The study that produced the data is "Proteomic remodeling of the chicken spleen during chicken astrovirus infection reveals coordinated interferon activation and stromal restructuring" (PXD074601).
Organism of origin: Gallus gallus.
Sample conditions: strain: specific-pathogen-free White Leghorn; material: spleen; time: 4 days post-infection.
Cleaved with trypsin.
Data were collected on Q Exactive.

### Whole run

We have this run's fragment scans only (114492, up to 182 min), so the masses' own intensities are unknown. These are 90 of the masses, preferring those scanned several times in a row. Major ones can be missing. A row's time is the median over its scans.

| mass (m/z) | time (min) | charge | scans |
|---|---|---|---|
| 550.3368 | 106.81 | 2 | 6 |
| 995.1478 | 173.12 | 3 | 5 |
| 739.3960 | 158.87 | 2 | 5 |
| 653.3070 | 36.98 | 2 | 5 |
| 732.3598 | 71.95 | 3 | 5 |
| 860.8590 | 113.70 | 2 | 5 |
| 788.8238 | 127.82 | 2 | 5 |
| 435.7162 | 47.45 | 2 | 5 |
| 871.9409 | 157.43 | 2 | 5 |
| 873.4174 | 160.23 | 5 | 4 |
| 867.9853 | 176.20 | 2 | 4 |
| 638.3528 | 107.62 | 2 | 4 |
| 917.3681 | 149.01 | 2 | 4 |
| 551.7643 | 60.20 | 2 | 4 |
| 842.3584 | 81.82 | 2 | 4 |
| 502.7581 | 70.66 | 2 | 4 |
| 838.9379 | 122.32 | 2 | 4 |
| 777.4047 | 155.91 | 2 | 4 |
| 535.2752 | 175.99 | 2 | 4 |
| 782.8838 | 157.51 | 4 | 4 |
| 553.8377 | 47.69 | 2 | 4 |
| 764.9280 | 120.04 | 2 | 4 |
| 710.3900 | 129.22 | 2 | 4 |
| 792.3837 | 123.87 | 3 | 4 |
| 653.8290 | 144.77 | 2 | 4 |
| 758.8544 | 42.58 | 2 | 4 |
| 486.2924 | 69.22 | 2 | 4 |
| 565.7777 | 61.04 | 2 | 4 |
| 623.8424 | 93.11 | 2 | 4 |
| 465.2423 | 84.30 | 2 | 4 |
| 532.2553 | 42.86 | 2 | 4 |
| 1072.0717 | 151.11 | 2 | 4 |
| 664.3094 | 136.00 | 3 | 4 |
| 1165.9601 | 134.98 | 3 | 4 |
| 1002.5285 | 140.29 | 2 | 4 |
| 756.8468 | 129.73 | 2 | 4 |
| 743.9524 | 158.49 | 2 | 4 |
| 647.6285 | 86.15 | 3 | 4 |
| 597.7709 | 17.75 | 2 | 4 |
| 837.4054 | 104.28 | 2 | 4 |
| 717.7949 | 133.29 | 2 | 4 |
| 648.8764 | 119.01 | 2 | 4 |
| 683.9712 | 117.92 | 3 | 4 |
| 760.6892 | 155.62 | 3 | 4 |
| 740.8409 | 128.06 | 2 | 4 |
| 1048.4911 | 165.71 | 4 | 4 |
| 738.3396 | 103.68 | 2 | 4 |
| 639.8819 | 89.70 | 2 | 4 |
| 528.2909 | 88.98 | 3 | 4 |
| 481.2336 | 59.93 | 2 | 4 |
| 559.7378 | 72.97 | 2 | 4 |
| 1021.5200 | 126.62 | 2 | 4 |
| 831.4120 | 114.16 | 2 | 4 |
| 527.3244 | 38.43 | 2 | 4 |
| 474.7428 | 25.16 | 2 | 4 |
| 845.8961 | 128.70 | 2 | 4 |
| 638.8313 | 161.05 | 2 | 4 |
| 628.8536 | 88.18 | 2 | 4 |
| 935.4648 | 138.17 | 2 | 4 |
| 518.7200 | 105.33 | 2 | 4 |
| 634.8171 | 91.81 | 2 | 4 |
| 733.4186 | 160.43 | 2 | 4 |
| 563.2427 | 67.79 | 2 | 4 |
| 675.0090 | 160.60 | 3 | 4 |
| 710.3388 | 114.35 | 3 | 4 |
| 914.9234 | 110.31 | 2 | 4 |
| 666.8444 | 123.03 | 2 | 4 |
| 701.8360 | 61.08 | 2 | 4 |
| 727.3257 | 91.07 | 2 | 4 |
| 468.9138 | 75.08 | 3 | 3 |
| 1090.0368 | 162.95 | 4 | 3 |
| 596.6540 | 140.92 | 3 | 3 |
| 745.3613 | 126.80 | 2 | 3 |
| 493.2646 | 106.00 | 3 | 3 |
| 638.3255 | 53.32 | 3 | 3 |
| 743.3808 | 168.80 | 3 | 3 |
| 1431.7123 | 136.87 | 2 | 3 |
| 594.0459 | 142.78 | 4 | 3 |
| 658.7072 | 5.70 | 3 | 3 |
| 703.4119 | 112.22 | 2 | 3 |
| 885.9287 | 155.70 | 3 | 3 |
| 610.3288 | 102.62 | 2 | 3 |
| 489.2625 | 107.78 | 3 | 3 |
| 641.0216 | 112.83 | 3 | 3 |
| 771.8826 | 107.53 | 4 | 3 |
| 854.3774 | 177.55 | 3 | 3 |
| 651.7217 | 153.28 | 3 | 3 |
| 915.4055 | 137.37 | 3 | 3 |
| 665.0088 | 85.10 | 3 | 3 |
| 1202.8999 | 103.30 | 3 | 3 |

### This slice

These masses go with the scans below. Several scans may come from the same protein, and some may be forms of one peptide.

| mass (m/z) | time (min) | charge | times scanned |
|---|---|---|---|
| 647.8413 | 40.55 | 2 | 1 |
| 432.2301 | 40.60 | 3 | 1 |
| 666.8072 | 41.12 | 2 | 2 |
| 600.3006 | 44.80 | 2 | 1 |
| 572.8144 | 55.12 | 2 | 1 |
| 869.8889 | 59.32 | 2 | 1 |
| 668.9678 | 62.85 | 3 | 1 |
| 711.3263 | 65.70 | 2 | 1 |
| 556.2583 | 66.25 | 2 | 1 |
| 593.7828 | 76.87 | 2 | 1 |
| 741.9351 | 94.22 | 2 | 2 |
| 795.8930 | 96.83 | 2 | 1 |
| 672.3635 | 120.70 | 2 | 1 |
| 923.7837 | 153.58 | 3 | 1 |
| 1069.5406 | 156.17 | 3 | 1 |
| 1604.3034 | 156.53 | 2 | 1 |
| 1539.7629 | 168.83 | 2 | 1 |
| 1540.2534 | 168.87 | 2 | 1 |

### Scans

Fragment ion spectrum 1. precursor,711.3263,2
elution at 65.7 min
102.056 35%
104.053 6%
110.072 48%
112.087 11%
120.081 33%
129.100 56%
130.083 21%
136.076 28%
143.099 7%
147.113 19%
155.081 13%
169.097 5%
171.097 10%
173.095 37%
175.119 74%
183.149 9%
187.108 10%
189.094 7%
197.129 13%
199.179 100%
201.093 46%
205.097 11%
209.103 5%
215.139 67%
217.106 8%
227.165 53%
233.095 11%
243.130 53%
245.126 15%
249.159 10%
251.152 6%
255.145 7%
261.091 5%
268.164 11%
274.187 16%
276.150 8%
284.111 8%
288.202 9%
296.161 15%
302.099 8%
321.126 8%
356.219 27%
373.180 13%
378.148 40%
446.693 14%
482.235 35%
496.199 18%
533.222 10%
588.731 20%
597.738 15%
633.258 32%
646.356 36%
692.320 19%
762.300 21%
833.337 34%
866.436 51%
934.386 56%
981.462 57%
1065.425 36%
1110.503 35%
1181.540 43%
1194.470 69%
Explained peaks: 175.12 [y1+], 496.20 [y4+], 633.26 [y5+], 762.30 [y6+], 833.34 [y7+], 934.39 [y8+], 1065.43 [y9+], 533.22 [y9++], 1194.47 [y10+], 597.74 [y10++], 356.22 [b3+], 588.73 [y10-H2O++], 199.18 [a2+], 102.06 [Imm-E], 104.05 [Imm-M], 110.07 [Imm-H], 112.09 [Imm-R-NH3]
Candidate: LIEMTAEHAC[+45.9877]TR picked at isotope +1 (confidence 0.99)
From: Complex I assembly factor ACAD9, mitochondrial (RCJMB04_20f2, Q5ZJ68)

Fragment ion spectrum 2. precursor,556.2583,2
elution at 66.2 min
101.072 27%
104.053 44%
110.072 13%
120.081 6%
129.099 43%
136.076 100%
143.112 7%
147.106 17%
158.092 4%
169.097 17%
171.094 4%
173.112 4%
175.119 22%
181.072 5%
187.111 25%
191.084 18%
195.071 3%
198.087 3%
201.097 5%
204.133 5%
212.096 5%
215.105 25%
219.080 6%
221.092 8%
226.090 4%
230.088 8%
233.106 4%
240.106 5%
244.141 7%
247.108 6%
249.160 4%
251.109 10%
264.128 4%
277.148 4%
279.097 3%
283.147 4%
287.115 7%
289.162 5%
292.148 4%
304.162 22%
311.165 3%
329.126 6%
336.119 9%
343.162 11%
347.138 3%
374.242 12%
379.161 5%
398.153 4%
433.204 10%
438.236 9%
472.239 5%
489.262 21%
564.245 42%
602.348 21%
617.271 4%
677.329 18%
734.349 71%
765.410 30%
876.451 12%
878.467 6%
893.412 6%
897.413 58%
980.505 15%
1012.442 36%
Explained peaks: 175.12 [y1+], 304.16 [y2+], 433.20 [y3+], 564.25 [y4+], 677.33 [y5+], 734.35 [y6+], 897.41 [y7+], 1012.44 [y8+], 215.11 [b2+], 158.09 [y1-NH3+], 221.09 [internal YG], 279.10 [internal DY], 336.12 [internal DYG], 104.05 [Imm-M], 136.08 [Imm-Y]
Candidate: VDYGIMEER (confidence 0.99)
From: Complex I assembly factor ACAD9, mitochondrial (RCJMB04_20f2, Q5ZJ68)

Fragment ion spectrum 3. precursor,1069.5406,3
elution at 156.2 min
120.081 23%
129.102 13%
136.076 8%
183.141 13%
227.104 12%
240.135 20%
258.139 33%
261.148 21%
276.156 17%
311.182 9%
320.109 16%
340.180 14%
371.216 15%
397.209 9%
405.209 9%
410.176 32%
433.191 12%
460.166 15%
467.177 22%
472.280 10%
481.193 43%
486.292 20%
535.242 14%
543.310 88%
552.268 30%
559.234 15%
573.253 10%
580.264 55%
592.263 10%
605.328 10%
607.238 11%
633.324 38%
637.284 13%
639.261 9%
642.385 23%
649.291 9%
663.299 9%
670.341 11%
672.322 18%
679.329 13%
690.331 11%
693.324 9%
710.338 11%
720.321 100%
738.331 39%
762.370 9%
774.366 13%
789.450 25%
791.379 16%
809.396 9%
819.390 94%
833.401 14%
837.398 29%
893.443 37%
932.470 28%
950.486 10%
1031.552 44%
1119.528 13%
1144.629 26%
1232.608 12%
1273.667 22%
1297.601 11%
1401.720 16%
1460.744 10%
Explained peaks: 276.16 [y2+], 486.29 [y4+], 543.31 [y5+], 642.39 [y6+], 789.45 [y7+], 1031.55 [y9+], 1144.63 [y10+], 1273.67 [y11+], 1401.72 [y12+], 633.32 [b5+], 893.44 [b7+], 1119.53 [b9+], 1232.61 [b10+], 129.10 [y1-H2O+], 240.14 [b2-H2O+], 837.40 [b14-H2O++], 605.33 [a5+], 397.21 [internal GPIE], 460.17 [internal SNEE], 120.08 [Imm-F], 136.08 [Imm-Y]
Candidate: KEEVFPYPEISNEELQEINQFVGPIEK picked at isotope +1 (confidence 0.95)
From: Complex I assembly factor ACAD9, mitochondrial (RCJMB04_20f2, Q5ZJ68)

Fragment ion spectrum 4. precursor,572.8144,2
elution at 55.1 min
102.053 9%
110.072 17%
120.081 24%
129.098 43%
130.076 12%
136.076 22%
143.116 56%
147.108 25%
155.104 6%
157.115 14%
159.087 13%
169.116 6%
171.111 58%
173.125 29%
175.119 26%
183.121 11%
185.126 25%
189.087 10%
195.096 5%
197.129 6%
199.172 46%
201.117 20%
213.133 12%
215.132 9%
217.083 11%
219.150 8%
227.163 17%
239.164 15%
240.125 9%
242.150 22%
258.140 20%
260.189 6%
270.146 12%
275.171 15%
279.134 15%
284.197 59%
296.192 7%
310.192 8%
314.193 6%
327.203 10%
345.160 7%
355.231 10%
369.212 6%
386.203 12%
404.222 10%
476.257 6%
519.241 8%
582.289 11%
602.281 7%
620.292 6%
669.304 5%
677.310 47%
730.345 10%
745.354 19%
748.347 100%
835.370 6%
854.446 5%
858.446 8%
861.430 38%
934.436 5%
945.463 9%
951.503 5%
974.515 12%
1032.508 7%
Explained peaks: 275.17 [y2+], 519.24 [y4+], 620.29 [y5+], 677.31 [y6+], 748.35 [y7+], 861.43 [y8+], 974.52 [y9+], 171.11 [b2+], 284.20 [b3+], 386.20 [y3-H2O+], 602.28 [y5-H2O+], 143.12 [a2+], 242.15 [internal IAG], 355.23 [internal LIAG], 102.05 [Imm-E]
Candidate: GILIAGTDEQK (confidence 0.99)
From: Complex I assembly factor ACAD9, mitochondrial (RCJMB04_20f2, Q5ZJ68)

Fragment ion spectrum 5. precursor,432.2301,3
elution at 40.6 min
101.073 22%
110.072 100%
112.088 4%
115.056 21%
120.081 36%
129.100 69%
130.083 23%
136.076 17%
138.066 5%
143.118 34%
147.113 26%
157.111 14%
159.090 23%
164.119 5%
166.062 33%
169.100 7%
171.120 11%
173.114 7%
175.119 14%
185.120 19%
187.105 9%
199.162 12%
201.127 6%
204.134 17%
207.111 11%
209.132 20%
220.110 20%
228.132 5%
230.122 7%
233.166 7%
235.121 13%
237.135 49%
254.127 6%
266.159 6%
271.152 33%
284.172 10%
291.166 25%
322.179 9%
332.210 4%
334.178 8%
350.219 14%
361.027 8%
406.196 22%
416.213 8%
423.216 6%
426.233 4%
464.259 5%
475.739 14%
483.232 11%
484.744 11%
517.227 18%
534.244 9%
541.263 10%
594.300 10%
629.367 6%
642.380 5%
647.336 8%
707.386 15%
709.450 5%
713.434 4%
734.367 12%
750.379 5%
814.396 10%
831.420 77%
Explained peaks: 147.11 [y1+], 204.13 [y2+], 291.17 [y3+], 406.20 [y4+], 647.34 [y6+], 734.37 [y7+], 831.42 [y8+], 416.21 [y8++], 484.74 [y9++], 228.13 [b3+], 464.26 [b5+], 517.23 [y5-NH3+], 814.40 [y8-NH3+], 475.74 [y9-H2O++], 350.22 [internal LVH], 426.23 [internal PSLQ], 541.26 [internal PSLQD], 110.07 [Imm-H]
Candidate: GGLVHPSLQDSGK (confidence 0.99)
From: Complex I assembly factor ACAD9, mitochondrial (RCJMB04_20f2, Q5ZJ68)

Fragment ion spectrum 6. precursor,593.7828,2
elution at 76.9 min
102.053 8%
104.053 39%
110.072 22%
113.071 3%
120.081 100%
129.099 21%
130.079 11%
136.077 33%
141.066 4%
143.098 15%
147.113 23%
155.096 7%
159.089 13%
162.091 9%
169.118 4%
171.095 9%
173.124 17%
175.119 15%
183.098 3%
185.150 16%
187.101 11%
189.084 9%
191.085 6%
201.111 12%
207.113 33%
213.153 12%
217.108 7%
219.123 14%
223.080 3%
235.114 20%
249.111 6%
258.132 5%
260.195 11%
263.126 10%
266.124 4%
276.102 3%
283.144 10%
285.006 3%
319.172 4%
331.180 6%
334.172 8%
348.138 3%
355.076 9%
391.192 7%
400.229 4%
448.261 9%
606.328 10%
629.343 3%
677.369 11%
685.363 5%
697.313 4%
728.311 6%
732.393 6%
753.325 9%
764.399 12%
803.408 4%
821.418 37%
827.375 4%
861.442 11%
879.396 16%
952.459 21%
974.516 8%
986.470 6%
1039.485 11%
Explained peaks: 147.11 [y1+], 260.20 [y2+], 448.26 [y4+], 606.33 [y6+], 677.37 [y7+], 764.40 [y8+], 821.42 [y9+], 952.46 [y10+], 1039.49 [y11+], 803.41 [y9-H2O+], 348.14 [b3-H2O+], 207.11 [a2+], 276.10 [internal SMG], 104.05 [Imm-M], 120.08 [Imm-F]
Candidate: FSMGSASAGMIK (confidence 0.99)
From: Complex I assembly factor ACAD9, mitochondrial (RCJMB04_20f2, Q5ZJ68)

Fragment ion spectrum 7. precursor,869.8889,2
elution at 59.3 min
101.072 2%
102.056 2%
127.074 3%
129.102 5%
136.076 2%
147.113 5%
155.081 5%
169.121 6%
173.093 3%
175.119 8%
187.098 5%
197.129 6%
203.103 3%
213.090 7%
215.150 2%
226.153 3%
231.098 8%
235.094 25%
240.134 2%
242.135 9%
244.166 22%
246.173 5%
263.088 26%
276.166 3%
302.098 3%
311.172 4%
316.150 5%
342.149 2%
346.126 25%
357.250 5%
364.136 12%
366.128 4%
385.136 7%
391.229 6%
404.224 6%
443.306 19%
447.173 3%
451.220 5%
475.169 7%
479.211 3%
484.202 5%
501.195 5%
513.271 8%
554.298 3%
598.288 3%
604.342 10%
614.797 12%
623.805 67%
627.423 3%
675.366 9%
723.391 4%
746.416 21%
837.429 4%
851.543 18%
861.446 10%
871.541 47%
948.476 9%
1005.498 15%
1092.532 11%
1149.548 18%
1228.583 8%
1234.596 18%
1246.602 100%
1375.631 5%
Explained peaks: 175.12 [y1+], 276.17 [y2+], 404.22 [y3+], 604.34 [y5+], 746.42 [y7+], 861.45 [y8+], 948.48 [y9+], 1005.50 [y10+], 1092.53 [y11+], 1149.55 [y12+], 1246.60 [y13+], 623.81 [y13++], 1375.63 [y14+], 263.09 [b2+], 364.14 [b3+], 1228.58 [y13-H2O+], 614.80 [y13-H2O++], 346.13 [b3-H2O+], 475.17 [b4-H2O+], 235.09 [a2+], 155.08 [internal PG], 203.10 [internal TE-CO], 231.10 [internal TE], 501.20 [internal PGSGSD], 101.07 [Imm-Q], 102.06 [Imm-E]
Candidate: C[+45.9877]LTEPGSGSDAASIQTR (confidence 0.99)
From: Complex I assembly factor ACAD9, mitochondrial (RCJMB04_20f2, Q5ZJ68)

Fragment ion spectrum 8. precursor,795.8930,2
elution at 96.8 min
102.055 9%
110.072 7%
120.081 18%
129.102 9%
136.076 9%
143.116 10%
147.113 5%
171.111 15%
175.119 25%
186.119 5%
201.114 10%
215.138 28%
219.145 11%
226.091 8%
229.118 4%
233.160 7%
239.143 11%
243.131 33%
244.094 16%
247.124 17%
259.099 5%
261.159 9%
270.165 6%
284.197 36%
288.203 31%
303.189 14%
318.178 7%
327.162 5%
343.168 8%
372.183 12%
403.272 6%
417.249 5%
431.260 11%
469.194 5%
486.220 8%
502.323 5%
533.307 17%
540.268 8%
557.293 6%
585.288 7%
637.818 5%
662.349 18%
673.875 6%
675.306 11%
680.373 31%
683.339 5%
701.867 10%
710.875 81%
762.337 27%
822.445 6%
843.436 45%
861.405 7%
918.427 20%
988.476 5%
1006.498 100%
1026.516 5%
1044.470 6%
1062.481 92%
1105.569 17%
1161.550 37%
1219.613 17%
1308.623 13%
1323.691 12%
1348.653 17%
Explained peaks: 175.12 [y1+], 533.31 [y5+], 680.37 [y6+], 843.44 [y7+], 1006.50 [y8+], 1105.57 [y9+], 1219.61 [y10+], 1348.65 [y11+], 243.13 [b2+], 486.22 [b4+], 585.29 [b5+], 469.19 [b4-NH3+], 215.14 [a2+], 557.29 [a5+], 102.06 [Imm-E], 120.08 [Imm-F], 136.08 [Imm-Y]
Candidate: LEENVYYFGTTVR (confidence 0.99)
From: Complex I assembly factor ACAD9, mitochondrial (RCJMB04_20f2, Q5ZJ68)

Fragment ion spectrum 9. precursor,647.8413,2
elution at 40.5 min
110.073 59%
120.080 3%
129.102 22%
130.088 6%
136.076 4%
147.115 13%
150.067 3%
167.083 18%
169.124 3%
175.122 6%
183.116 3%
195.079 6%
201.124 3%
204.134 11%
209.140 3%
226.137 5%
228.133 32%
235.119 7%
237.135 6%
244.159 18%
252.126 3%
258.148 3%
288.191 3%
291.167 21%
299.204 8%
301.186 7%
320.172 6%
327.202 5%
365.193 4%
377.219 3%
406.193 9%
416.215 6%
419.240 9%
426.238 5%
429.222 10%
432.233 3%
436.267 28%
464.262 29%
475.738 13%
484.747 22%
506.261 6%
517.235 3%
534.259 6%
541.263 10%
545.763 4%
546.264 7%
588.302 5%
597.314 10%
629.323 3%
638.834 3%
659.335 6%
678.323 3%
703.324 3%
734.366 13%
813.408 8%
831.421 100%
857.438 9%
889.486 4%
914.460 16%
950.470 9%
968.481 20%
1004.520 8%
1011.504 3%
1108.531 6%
The same neutral mass as scan 5, in a different charge state and at about the same time. Shared peaks include scan 5's y1+, y2+, y3+, y4+, y7+, y8+, y8++ and y9++.
Explained peaks: 147.12 [y1+], 204.13 [y2+], 291.17 [y3+], 406.19 [y4+], 534.26 [y5+], 734.37 [y7+], 831.42 [y8+], 416.22 [y8++], 968.48 [y9+], 484.75 [y9++], 228.13 [b3+], 327.20 [b4+], 464.26 [b5+], 889.49 [b9+], 1004.52 [b10+], 129.10 [y1-H2O+], 130.09 [y1-NH3+], 517.24 [y5-NH3+], 629.32 [y6-H2O+], 813.41 [y8-H2O+], 950.47 [y9-H2O+], 475.74 [y9-H2O++], 436.27 [a5+], 638.83 [p-H2O++], 201.12 [internal SL], 209.14 [internal VH-CO], 235.12 [internal HP], 237.14 [internal VH], 426.24 [internal PSLQ], 541.26 [internal PSLQD], 110.07 [Imm-H]
Candidate: GGLVHPSLQDSGK (confidence 0.99)
From: Complex I assembly factor ACAD9, mitochondrial (RCJMB04_20f2, Q5ZJ68)

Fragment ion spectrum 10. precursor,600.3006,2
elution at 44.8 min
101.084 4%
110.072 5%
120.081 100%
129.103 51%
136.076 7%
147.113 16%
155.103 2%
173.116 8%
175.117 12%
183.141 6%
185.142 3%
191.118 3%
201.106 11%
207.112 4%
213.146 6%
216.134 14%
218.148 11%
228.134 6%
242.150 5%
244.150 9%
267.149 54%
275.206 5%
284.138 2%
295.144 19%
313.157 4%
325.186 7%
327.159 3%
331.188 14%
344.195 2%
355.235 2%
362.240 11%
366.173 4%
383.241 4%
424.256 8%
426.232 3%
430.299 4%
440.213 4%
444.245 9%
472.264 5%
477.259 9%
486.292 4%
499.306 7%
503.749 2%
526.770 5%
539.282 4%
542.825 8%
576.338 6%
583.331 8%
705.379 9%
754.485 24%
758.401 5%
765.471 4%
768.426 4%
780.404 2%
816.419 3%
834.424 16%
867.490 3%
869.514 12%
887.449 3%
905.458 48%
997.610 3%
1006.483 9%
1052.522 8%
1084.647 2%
Explained peaks: 147.11 [y1+], 275.21 [y2+], 362.24 [y3+], 477.26 [y4+], 576.34 [y5+], 705.38 [y6+], 834.42 [y7+], 905.46 [y8+], 1052.52 [y9+], 526.77 [y9++], 295.14 [b2+], 129.10 [y1-H2O+], 816.42 [y7-H2O+], 887.45 [y8-H2O+], 267.15 [a2+], 216.13 [internal SK], 120.08 [Imm-F]
Candidate: FFAEEVDSKK (confidence 0.99)
From: Complex I assembly factor ACAD9, mitochondrial (RCJMB04_20f2, Q5ZJ68)
Looks chimeric with: LSKDPNIVIAK (2+), giving 218.15 [y2+], 444.25 [b4+], 754.49 [y7+], 768.43 [b7+], 867.49 [b8+], 869.51 [y8+], 997.61 [y9+]

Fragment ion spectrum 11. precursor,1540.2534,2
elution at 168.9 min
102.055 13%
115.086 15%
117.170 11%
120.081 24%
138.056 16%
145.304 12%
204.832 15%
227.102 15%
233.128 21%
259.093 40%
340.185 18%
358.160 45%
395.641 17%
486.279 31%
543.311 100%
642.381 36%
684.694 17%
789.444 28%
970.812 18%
Explained peaks: 543.31 [y5+], 642.38 [y6+], 789.44 [y7+], 259.09 [b2+], 358.16 [b3+], 102.06 [a1+], 227.10 [internal PE], 340.19 [internal PEI], 120.08 [Imm-F]
Candidate: EEVFPYPEISNEELQEINQFVGPIEK picked at isotope +2 (confidence 0.50)
From: Complex I assembly factor ACAD9, mitochondrial (RCJMB04_20f2, Q5ZJ68), if the peptide is right

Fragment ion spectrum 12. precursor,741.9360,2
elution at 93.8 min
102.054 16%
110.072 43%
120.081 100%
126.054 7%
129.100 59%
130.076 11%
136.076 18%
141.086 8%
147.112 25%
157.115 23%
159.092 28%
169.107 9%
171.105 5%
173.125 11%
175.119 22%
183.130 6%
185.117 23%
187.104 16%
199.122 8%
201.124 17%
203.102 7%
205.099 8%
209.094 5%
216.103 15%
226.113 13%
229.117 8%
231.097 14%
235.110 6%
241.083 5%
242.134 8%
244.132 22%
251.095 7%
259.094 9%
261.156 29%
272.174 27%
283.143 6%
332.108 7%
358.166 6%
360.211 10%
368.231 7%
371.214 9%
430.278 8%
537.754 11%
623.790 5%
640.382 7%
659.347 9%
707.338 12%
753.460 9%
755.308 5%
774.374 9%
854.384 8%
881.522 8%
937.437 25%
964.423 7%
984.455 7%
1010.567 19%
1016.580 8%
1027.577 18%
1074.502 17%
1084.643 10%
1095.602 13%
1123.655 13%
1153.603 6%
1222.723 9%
Explained peaks: 147.11 [y1+], 261.16 [y2+], 1084.64 [y10+], 640.38 [b7+], 753.46 [b8+], 881.52 [b9+], 1010.57 [b10+], 1123.66 [b11+], 1222.72 [b12+], 244.13 [y2-NH3+], 283.14 [b3-NH3+], 368.23 [b8-H2O++], 272.17 [a3+]
Candidate: KGNVGLALQELVNK (confidence 0.99)
From: Complex I assembly factor ACAD9, mitochondrial (RCJMB04_20f2, Q5ZJ68)

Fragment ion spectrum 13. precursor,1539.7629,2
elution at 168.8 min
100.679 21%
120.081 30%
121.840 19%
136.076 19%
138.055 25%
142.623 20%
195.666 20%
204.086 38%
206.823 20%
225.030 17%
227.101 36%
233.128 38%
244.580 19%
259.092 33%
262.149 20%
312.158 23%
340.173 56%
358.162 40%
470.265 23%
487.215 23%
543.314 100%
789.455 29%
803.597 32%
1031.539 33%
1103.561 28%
Explained peaks: 543.31 [y5+], 789.46 [y7+], 1031.54 [y9+], 259.09 [b2+], 358.16 [b3+], 487.22 [b4-H2O+], 227.10 [internal PE], 120.08 [Imm-F], 136.08 [Imm-Y]
Candidate: EEVFPYPEISNEELQEINQFVGPIEK picked at isotope +1 (confidence 0.55)
From: Complex I assembly factor ACAD9, mitochondrial (RCJMB04_20f2, Q5ZJ68), if the peptide is right

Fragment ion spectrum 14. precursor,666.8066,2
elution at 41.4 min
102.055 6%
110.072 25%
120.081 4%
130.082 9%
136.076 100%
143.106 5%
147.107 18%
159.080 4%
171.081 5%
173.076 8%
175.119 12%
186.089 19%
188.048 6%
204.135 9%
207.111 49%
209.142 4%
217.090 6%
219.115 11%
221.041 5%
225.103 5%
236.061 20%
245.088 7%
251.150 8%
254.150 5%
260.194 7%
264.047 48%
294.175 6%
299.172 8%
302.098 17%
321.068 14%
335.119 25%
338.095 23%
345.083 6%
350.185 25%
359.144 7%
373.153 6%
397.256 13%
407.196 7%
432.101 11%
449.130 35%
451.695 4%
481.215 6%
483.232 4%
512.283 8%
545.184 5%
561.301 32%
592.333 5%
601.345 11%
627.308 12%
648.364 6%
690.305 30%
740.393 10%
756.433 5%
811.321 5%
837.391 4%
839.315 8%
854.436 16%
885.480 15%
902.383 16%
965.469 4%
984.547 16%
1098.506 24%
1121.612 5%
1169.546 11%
Explained peaks: 260.19 [y2+], 397.26 [y3+], 512.28 [y4+], 627.31 [y5+], 740.39 [y6+], 854.44 [y7+], 1098.51 [y9+], 1169.55 [y10+], 965.47 [y8-H2O+], 483.23 [y8-H2O++], 207.11 [a2+], 102.06 [Imm-E], 110.07 [Imm-H], 136.08 [Imm-Y]
Candidate: YADENLDDHIK (confidence 0.99)
From: Complex I assembly factor ACAD9, mitochondrial (RCJMB04_20f2, Q5ZJ68)

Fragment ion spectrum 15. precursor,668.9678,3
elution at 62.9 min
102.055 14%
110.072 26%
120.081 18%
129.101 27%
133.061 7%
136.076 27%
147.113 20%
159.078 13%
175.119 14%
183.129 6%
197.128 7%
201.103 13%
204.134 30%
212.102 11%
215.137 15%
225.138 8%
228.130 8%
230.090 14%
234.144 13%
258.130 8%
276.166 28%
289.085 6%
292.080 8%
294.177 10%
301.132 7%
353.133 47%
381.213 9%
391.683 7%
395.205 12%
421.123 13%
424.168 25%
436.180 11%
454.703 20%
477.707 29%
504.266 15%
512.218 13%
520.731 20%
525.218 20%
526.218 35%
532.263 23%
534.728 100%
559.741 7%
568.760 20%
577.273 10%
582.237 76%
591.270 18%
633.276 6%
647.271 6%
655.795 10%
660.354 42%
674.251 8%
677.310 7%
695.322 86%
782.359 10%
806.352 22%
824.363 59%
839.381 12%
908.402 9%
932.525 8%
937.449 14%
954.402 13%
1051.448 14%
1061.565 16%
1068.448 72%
Explained peaks: 147.11 [y1+], 204.13 [y2+], 353.13 [y3+], 424.17 [y4+], 525.22 [y5+], 582.24 [y6+], 824.36 [y8+], 937.45 [y9+], 159.08 [b2+], 395.21 [b4+], 532.26 [b5+], 695.32 [b6+], 782.36 [b7+], 391.68 [b7++], 839.38 [b8+], 954.40 [b9+], 477.71 [b9++], 1068.45 [b10+], 534.73 [b10++], 591.27 [b11++], 655.80 [b12++], 129.10 [y1-H2O+], 806.35 [y8-H2O+], 677.31 [b6-H2O+], 526.22 [b10-NH3++], 647.27 [b12-NH3++], 504.27 [a5+], 301.13 [internal HY], 102.06 [Imm-E], 110.07 [Imm-H], 136.08 [Imm-Y]
Candidate: TGVHHYSGN[+0.9840]NIELGTAC[+45.9877]GK (confidence 0.95)
From: Large ribosomal subunit protein eL30 (RPL30, P67883)

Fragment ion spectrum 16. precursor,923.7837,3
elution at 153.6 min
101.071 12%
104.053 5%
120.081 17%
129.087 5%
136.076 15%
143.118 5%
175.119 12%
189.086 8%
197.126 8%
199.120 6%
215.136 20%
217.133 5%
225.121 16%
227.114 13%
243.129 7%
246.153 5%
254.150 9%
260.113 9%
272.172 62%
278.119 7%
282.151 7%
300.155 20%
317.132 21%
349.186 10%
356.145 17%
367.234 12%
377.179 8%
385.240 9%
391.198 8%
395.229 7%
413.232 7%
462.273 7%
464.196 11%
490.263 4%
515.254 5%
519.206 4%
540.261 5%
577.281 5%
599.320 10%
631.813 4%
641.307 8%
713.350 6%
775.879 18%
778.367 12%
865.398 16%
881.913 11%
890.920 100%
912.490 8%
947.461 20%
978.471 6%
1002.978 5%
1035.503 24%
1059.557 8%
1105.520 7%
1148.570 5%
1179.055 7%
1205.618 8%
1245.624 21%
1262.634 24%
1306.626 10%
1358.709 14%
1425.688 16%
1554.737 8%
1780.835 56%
Explained peaks: 175.12 [y1+], 246.15 [y2+], 540.26 [y4+], 641.31 [y5+], 778.37 [y6+], 865.40 [y7+], 978.47 [y8+], 1035.50 [y9+], 1148.57 [y10+], 1205.62 [y11+], 1262.63 [y12+], 631.81 [y12++], 1425.69 [y13+], 713.35 [y13++], 1554.74 [y14+], 1780.84 [y16+], 890.92 [y16++], 947.46 [y17++], 1105.52 [y20++], 1179.06 [y21++], 243.13 [b2+], 300.16 [b3+], 413.23 [b4+], 881.91 [y16-H2O++], 1002.98 [y18-NH3++], 225.12 [b2-H2O+], 395.23 [b4-H2O+], 599.32 [b6-H2O+], 215.14 [a2+], 356.15 [internal PEE], 391.20 [internal YGGL], 464.20 [internal FGMQ], 519.21 [internal PEEY], 101.07 [Imm-Q], 104.05 [Imm-M], 120.08 [Imm-F], 136.08 [Imm-Y]
Candidate: ELGLFGMQIPEEYGGLGLSHTMYAR (confidence 0.99)
From: Complex I assembly factor ACAD9, mitochondrial (RCJMB04_20f2, Q5ZJ68)
Looks chimeric with: VGGYILGEFGNLIAGDPR (2+), giving 272.17 [y2+], 377.18 [b4+], 490.26 [b5+], 515.25 [y5+], 912.49 [y9+], 1059.56 [y10+], 1245.62 [y12+], 1358.71 [y13+]

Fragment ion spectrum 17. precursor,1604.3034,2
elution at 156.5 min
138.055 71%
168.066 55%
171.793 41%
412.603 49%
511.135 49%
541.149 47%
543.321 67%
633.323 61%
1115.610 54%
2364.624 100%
Explained peaks: 543.32 [y5+], 633.32 [b5+]
Candidate: KEEVFPYPEISNEELQEINQFVGPIEK picked at isotope +2 (confidence 0.55)
From: Complex I assembly factor ACAD9, mitochondrial (RCJMB04_20f2, Q5ZJ68), if the peptide is right

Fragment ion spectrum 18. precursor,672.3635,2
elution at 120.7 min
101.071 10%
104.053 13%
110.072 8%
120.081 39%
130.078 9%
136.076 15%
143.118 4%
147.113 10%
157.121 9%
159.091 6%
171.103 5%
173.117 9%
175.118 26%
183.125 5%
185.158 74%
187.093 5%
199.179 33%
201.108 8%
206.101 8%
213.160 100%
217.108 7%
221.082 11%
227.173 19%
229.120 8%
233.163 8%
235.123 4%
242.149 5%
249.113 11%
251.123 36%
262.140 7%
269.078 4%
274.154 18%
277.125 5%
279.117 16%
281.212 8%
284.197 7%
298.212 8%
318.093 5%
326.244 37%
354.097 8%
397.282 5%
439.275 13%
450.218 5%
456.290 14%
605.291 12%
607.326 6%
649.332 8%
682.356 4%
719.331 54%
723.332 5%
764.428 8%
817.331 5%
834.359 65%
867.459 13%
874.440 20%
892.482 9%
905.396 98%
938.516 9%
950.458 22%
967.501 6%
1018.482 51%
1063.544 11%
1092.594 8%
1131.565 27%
Explained peaks: 175.12 [y1+], 456.29 [y4+], 605.29 [y5+], 719.33 [y6+], 834.36 [y7+], 905.40 [y8+], 1018.48 [y9+], 1131.57 [y10+], 213.16 [b2+], 326.24 [b3+], 817.33 [y7-NH3+], 199.18 [internal IL-CO], 227.17 [internal IL], 298.21 [internal ILA], 318.09 [internal C[+45.9877]PA], 397.28 [internal VILA]
Candidate: LVILAN[+0.9840]NC[+45.9877]PALR (confidence 0.98)
From: Large ribosomal subunit protein eL30 (RPL30, P67883)

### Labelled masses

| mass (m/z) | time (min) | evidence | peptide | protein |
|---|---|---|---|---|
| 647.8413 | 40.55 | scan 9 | GGLVHPSLQDSGK | Complex I assembly factor ACAD9, mitochondrial (Q5ZJ68) |
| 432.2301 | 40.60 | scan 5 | GGLVHPSLQDSGK | Complex I assembly factor ACAD9, mitochondrial (Q5ZJ68) |
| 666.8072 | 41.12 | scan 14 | YADENLDDHIK | Complex I assembly factor ACAD9, mitochondrial (Q5ZJ68) |
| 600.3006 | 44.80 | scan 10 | FFAEEVDSKK | Complex I assembly factor ACAD9, mitochondrial (Q5ZJ68) |
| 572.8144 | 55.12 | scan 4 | GILIAGTDEQK | Complex I assembly factor ACAD9, mitochondrial (Q5ZJ68) |
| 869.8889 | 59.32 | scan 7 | C[+45.9877]LTEPGSGSDAASIQTR | Complex I assembly factor ACAD9, mitochondrial (Q5ZJ68) |
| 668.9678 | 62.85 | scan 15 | TGVHHYSGN[+0.9840]NIELGTAC[+45.9877]GK | RPL30 |
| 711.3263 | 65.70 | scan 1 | LIEMTAEHAC[+45.9877]TR picked at isotope +1 | Complex I assembly factor ACAD9, mitochondrial (Q5ZJ68) |
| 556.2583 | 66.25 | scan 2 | VDYGIMEER | Complex I assembly factor ACAD9, mitochondrial (Q5ZJ68) |
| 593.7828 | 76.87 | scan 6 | FSMGSASAGMIK | Complex I assembly factor ACAD9, mitochondrial (Q5ZJ68) |
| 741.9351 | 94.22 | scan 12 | KGNVGLALQELVNK | Complex I assembly factor ACAD9, mitochondrial (Q5ZJ68) |
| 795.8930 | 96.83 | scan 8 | LEENVYYFGTTVR | Complex I assembly factor ACAD9, mitochondrial (Q5ZJ68) |
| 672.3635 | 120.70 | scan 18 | LVILAN[+0.9840]NC[+45.9877]PALR | RPL30 |
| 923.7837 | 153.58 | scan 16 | ELGLFGMQIPEEYGGLGLSHTMYAR | Complex I assembly factor ACAD9, mitochondrial (Q5ZJ68) |
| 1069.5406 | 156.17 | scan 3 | KEEVFPYPEISNEELQEINQFVGPIEK picked at isotope +1 | Complex I assembly factor ACAD9, mitochondrial (Q5ZJ68) |
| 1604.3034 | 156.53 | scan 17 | KEEVFPYPEISNEELQEINQFVGPIEK picked at isotope +2 (uncertain) | Complex I assembly factor ACAD9, mitochondrial (Q5ZJ68), if the peptide is right |
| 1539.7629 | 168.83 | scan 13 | EEVFPYPEISNEELQEINQFVGPIEK picked at isotope +1 (uncertain) | Complex I assembly factor ACAD9, mitochondrial (Q5ZJ68), if the peptide is right |
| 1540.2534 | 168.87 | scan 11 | EEVFPYPEISNEELQEINQFVGPIEK picked at isotope +2 (uncertain) | Complex I assembly factor ACAD9, mitochondrial (Q5ZJ68), if the peptide is right |

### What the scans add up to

- Scans 1, 2, 3, 4, 5, 6, 7, 8, 9, 10, 12, 14 and 16: 12 peptides of Complex I assembly factor ACAD9, mitochondrial (RCJMB04_20f2, Q5ZJ68). These scans cover residues 42-78, 95-119, 144-154, 171-187, 297-308, 310-321, 449-462, 471-492, 494-506 and 582-592 of its 614 residues. Scans 11, 13 and 17 may belong here too.
- Scans 15 and 18: 2 peptides of Large ribosomal subunit protein eL30 (RPL30, P67883). These scans cover residues 45-56 and 69-87 of its 115 residues.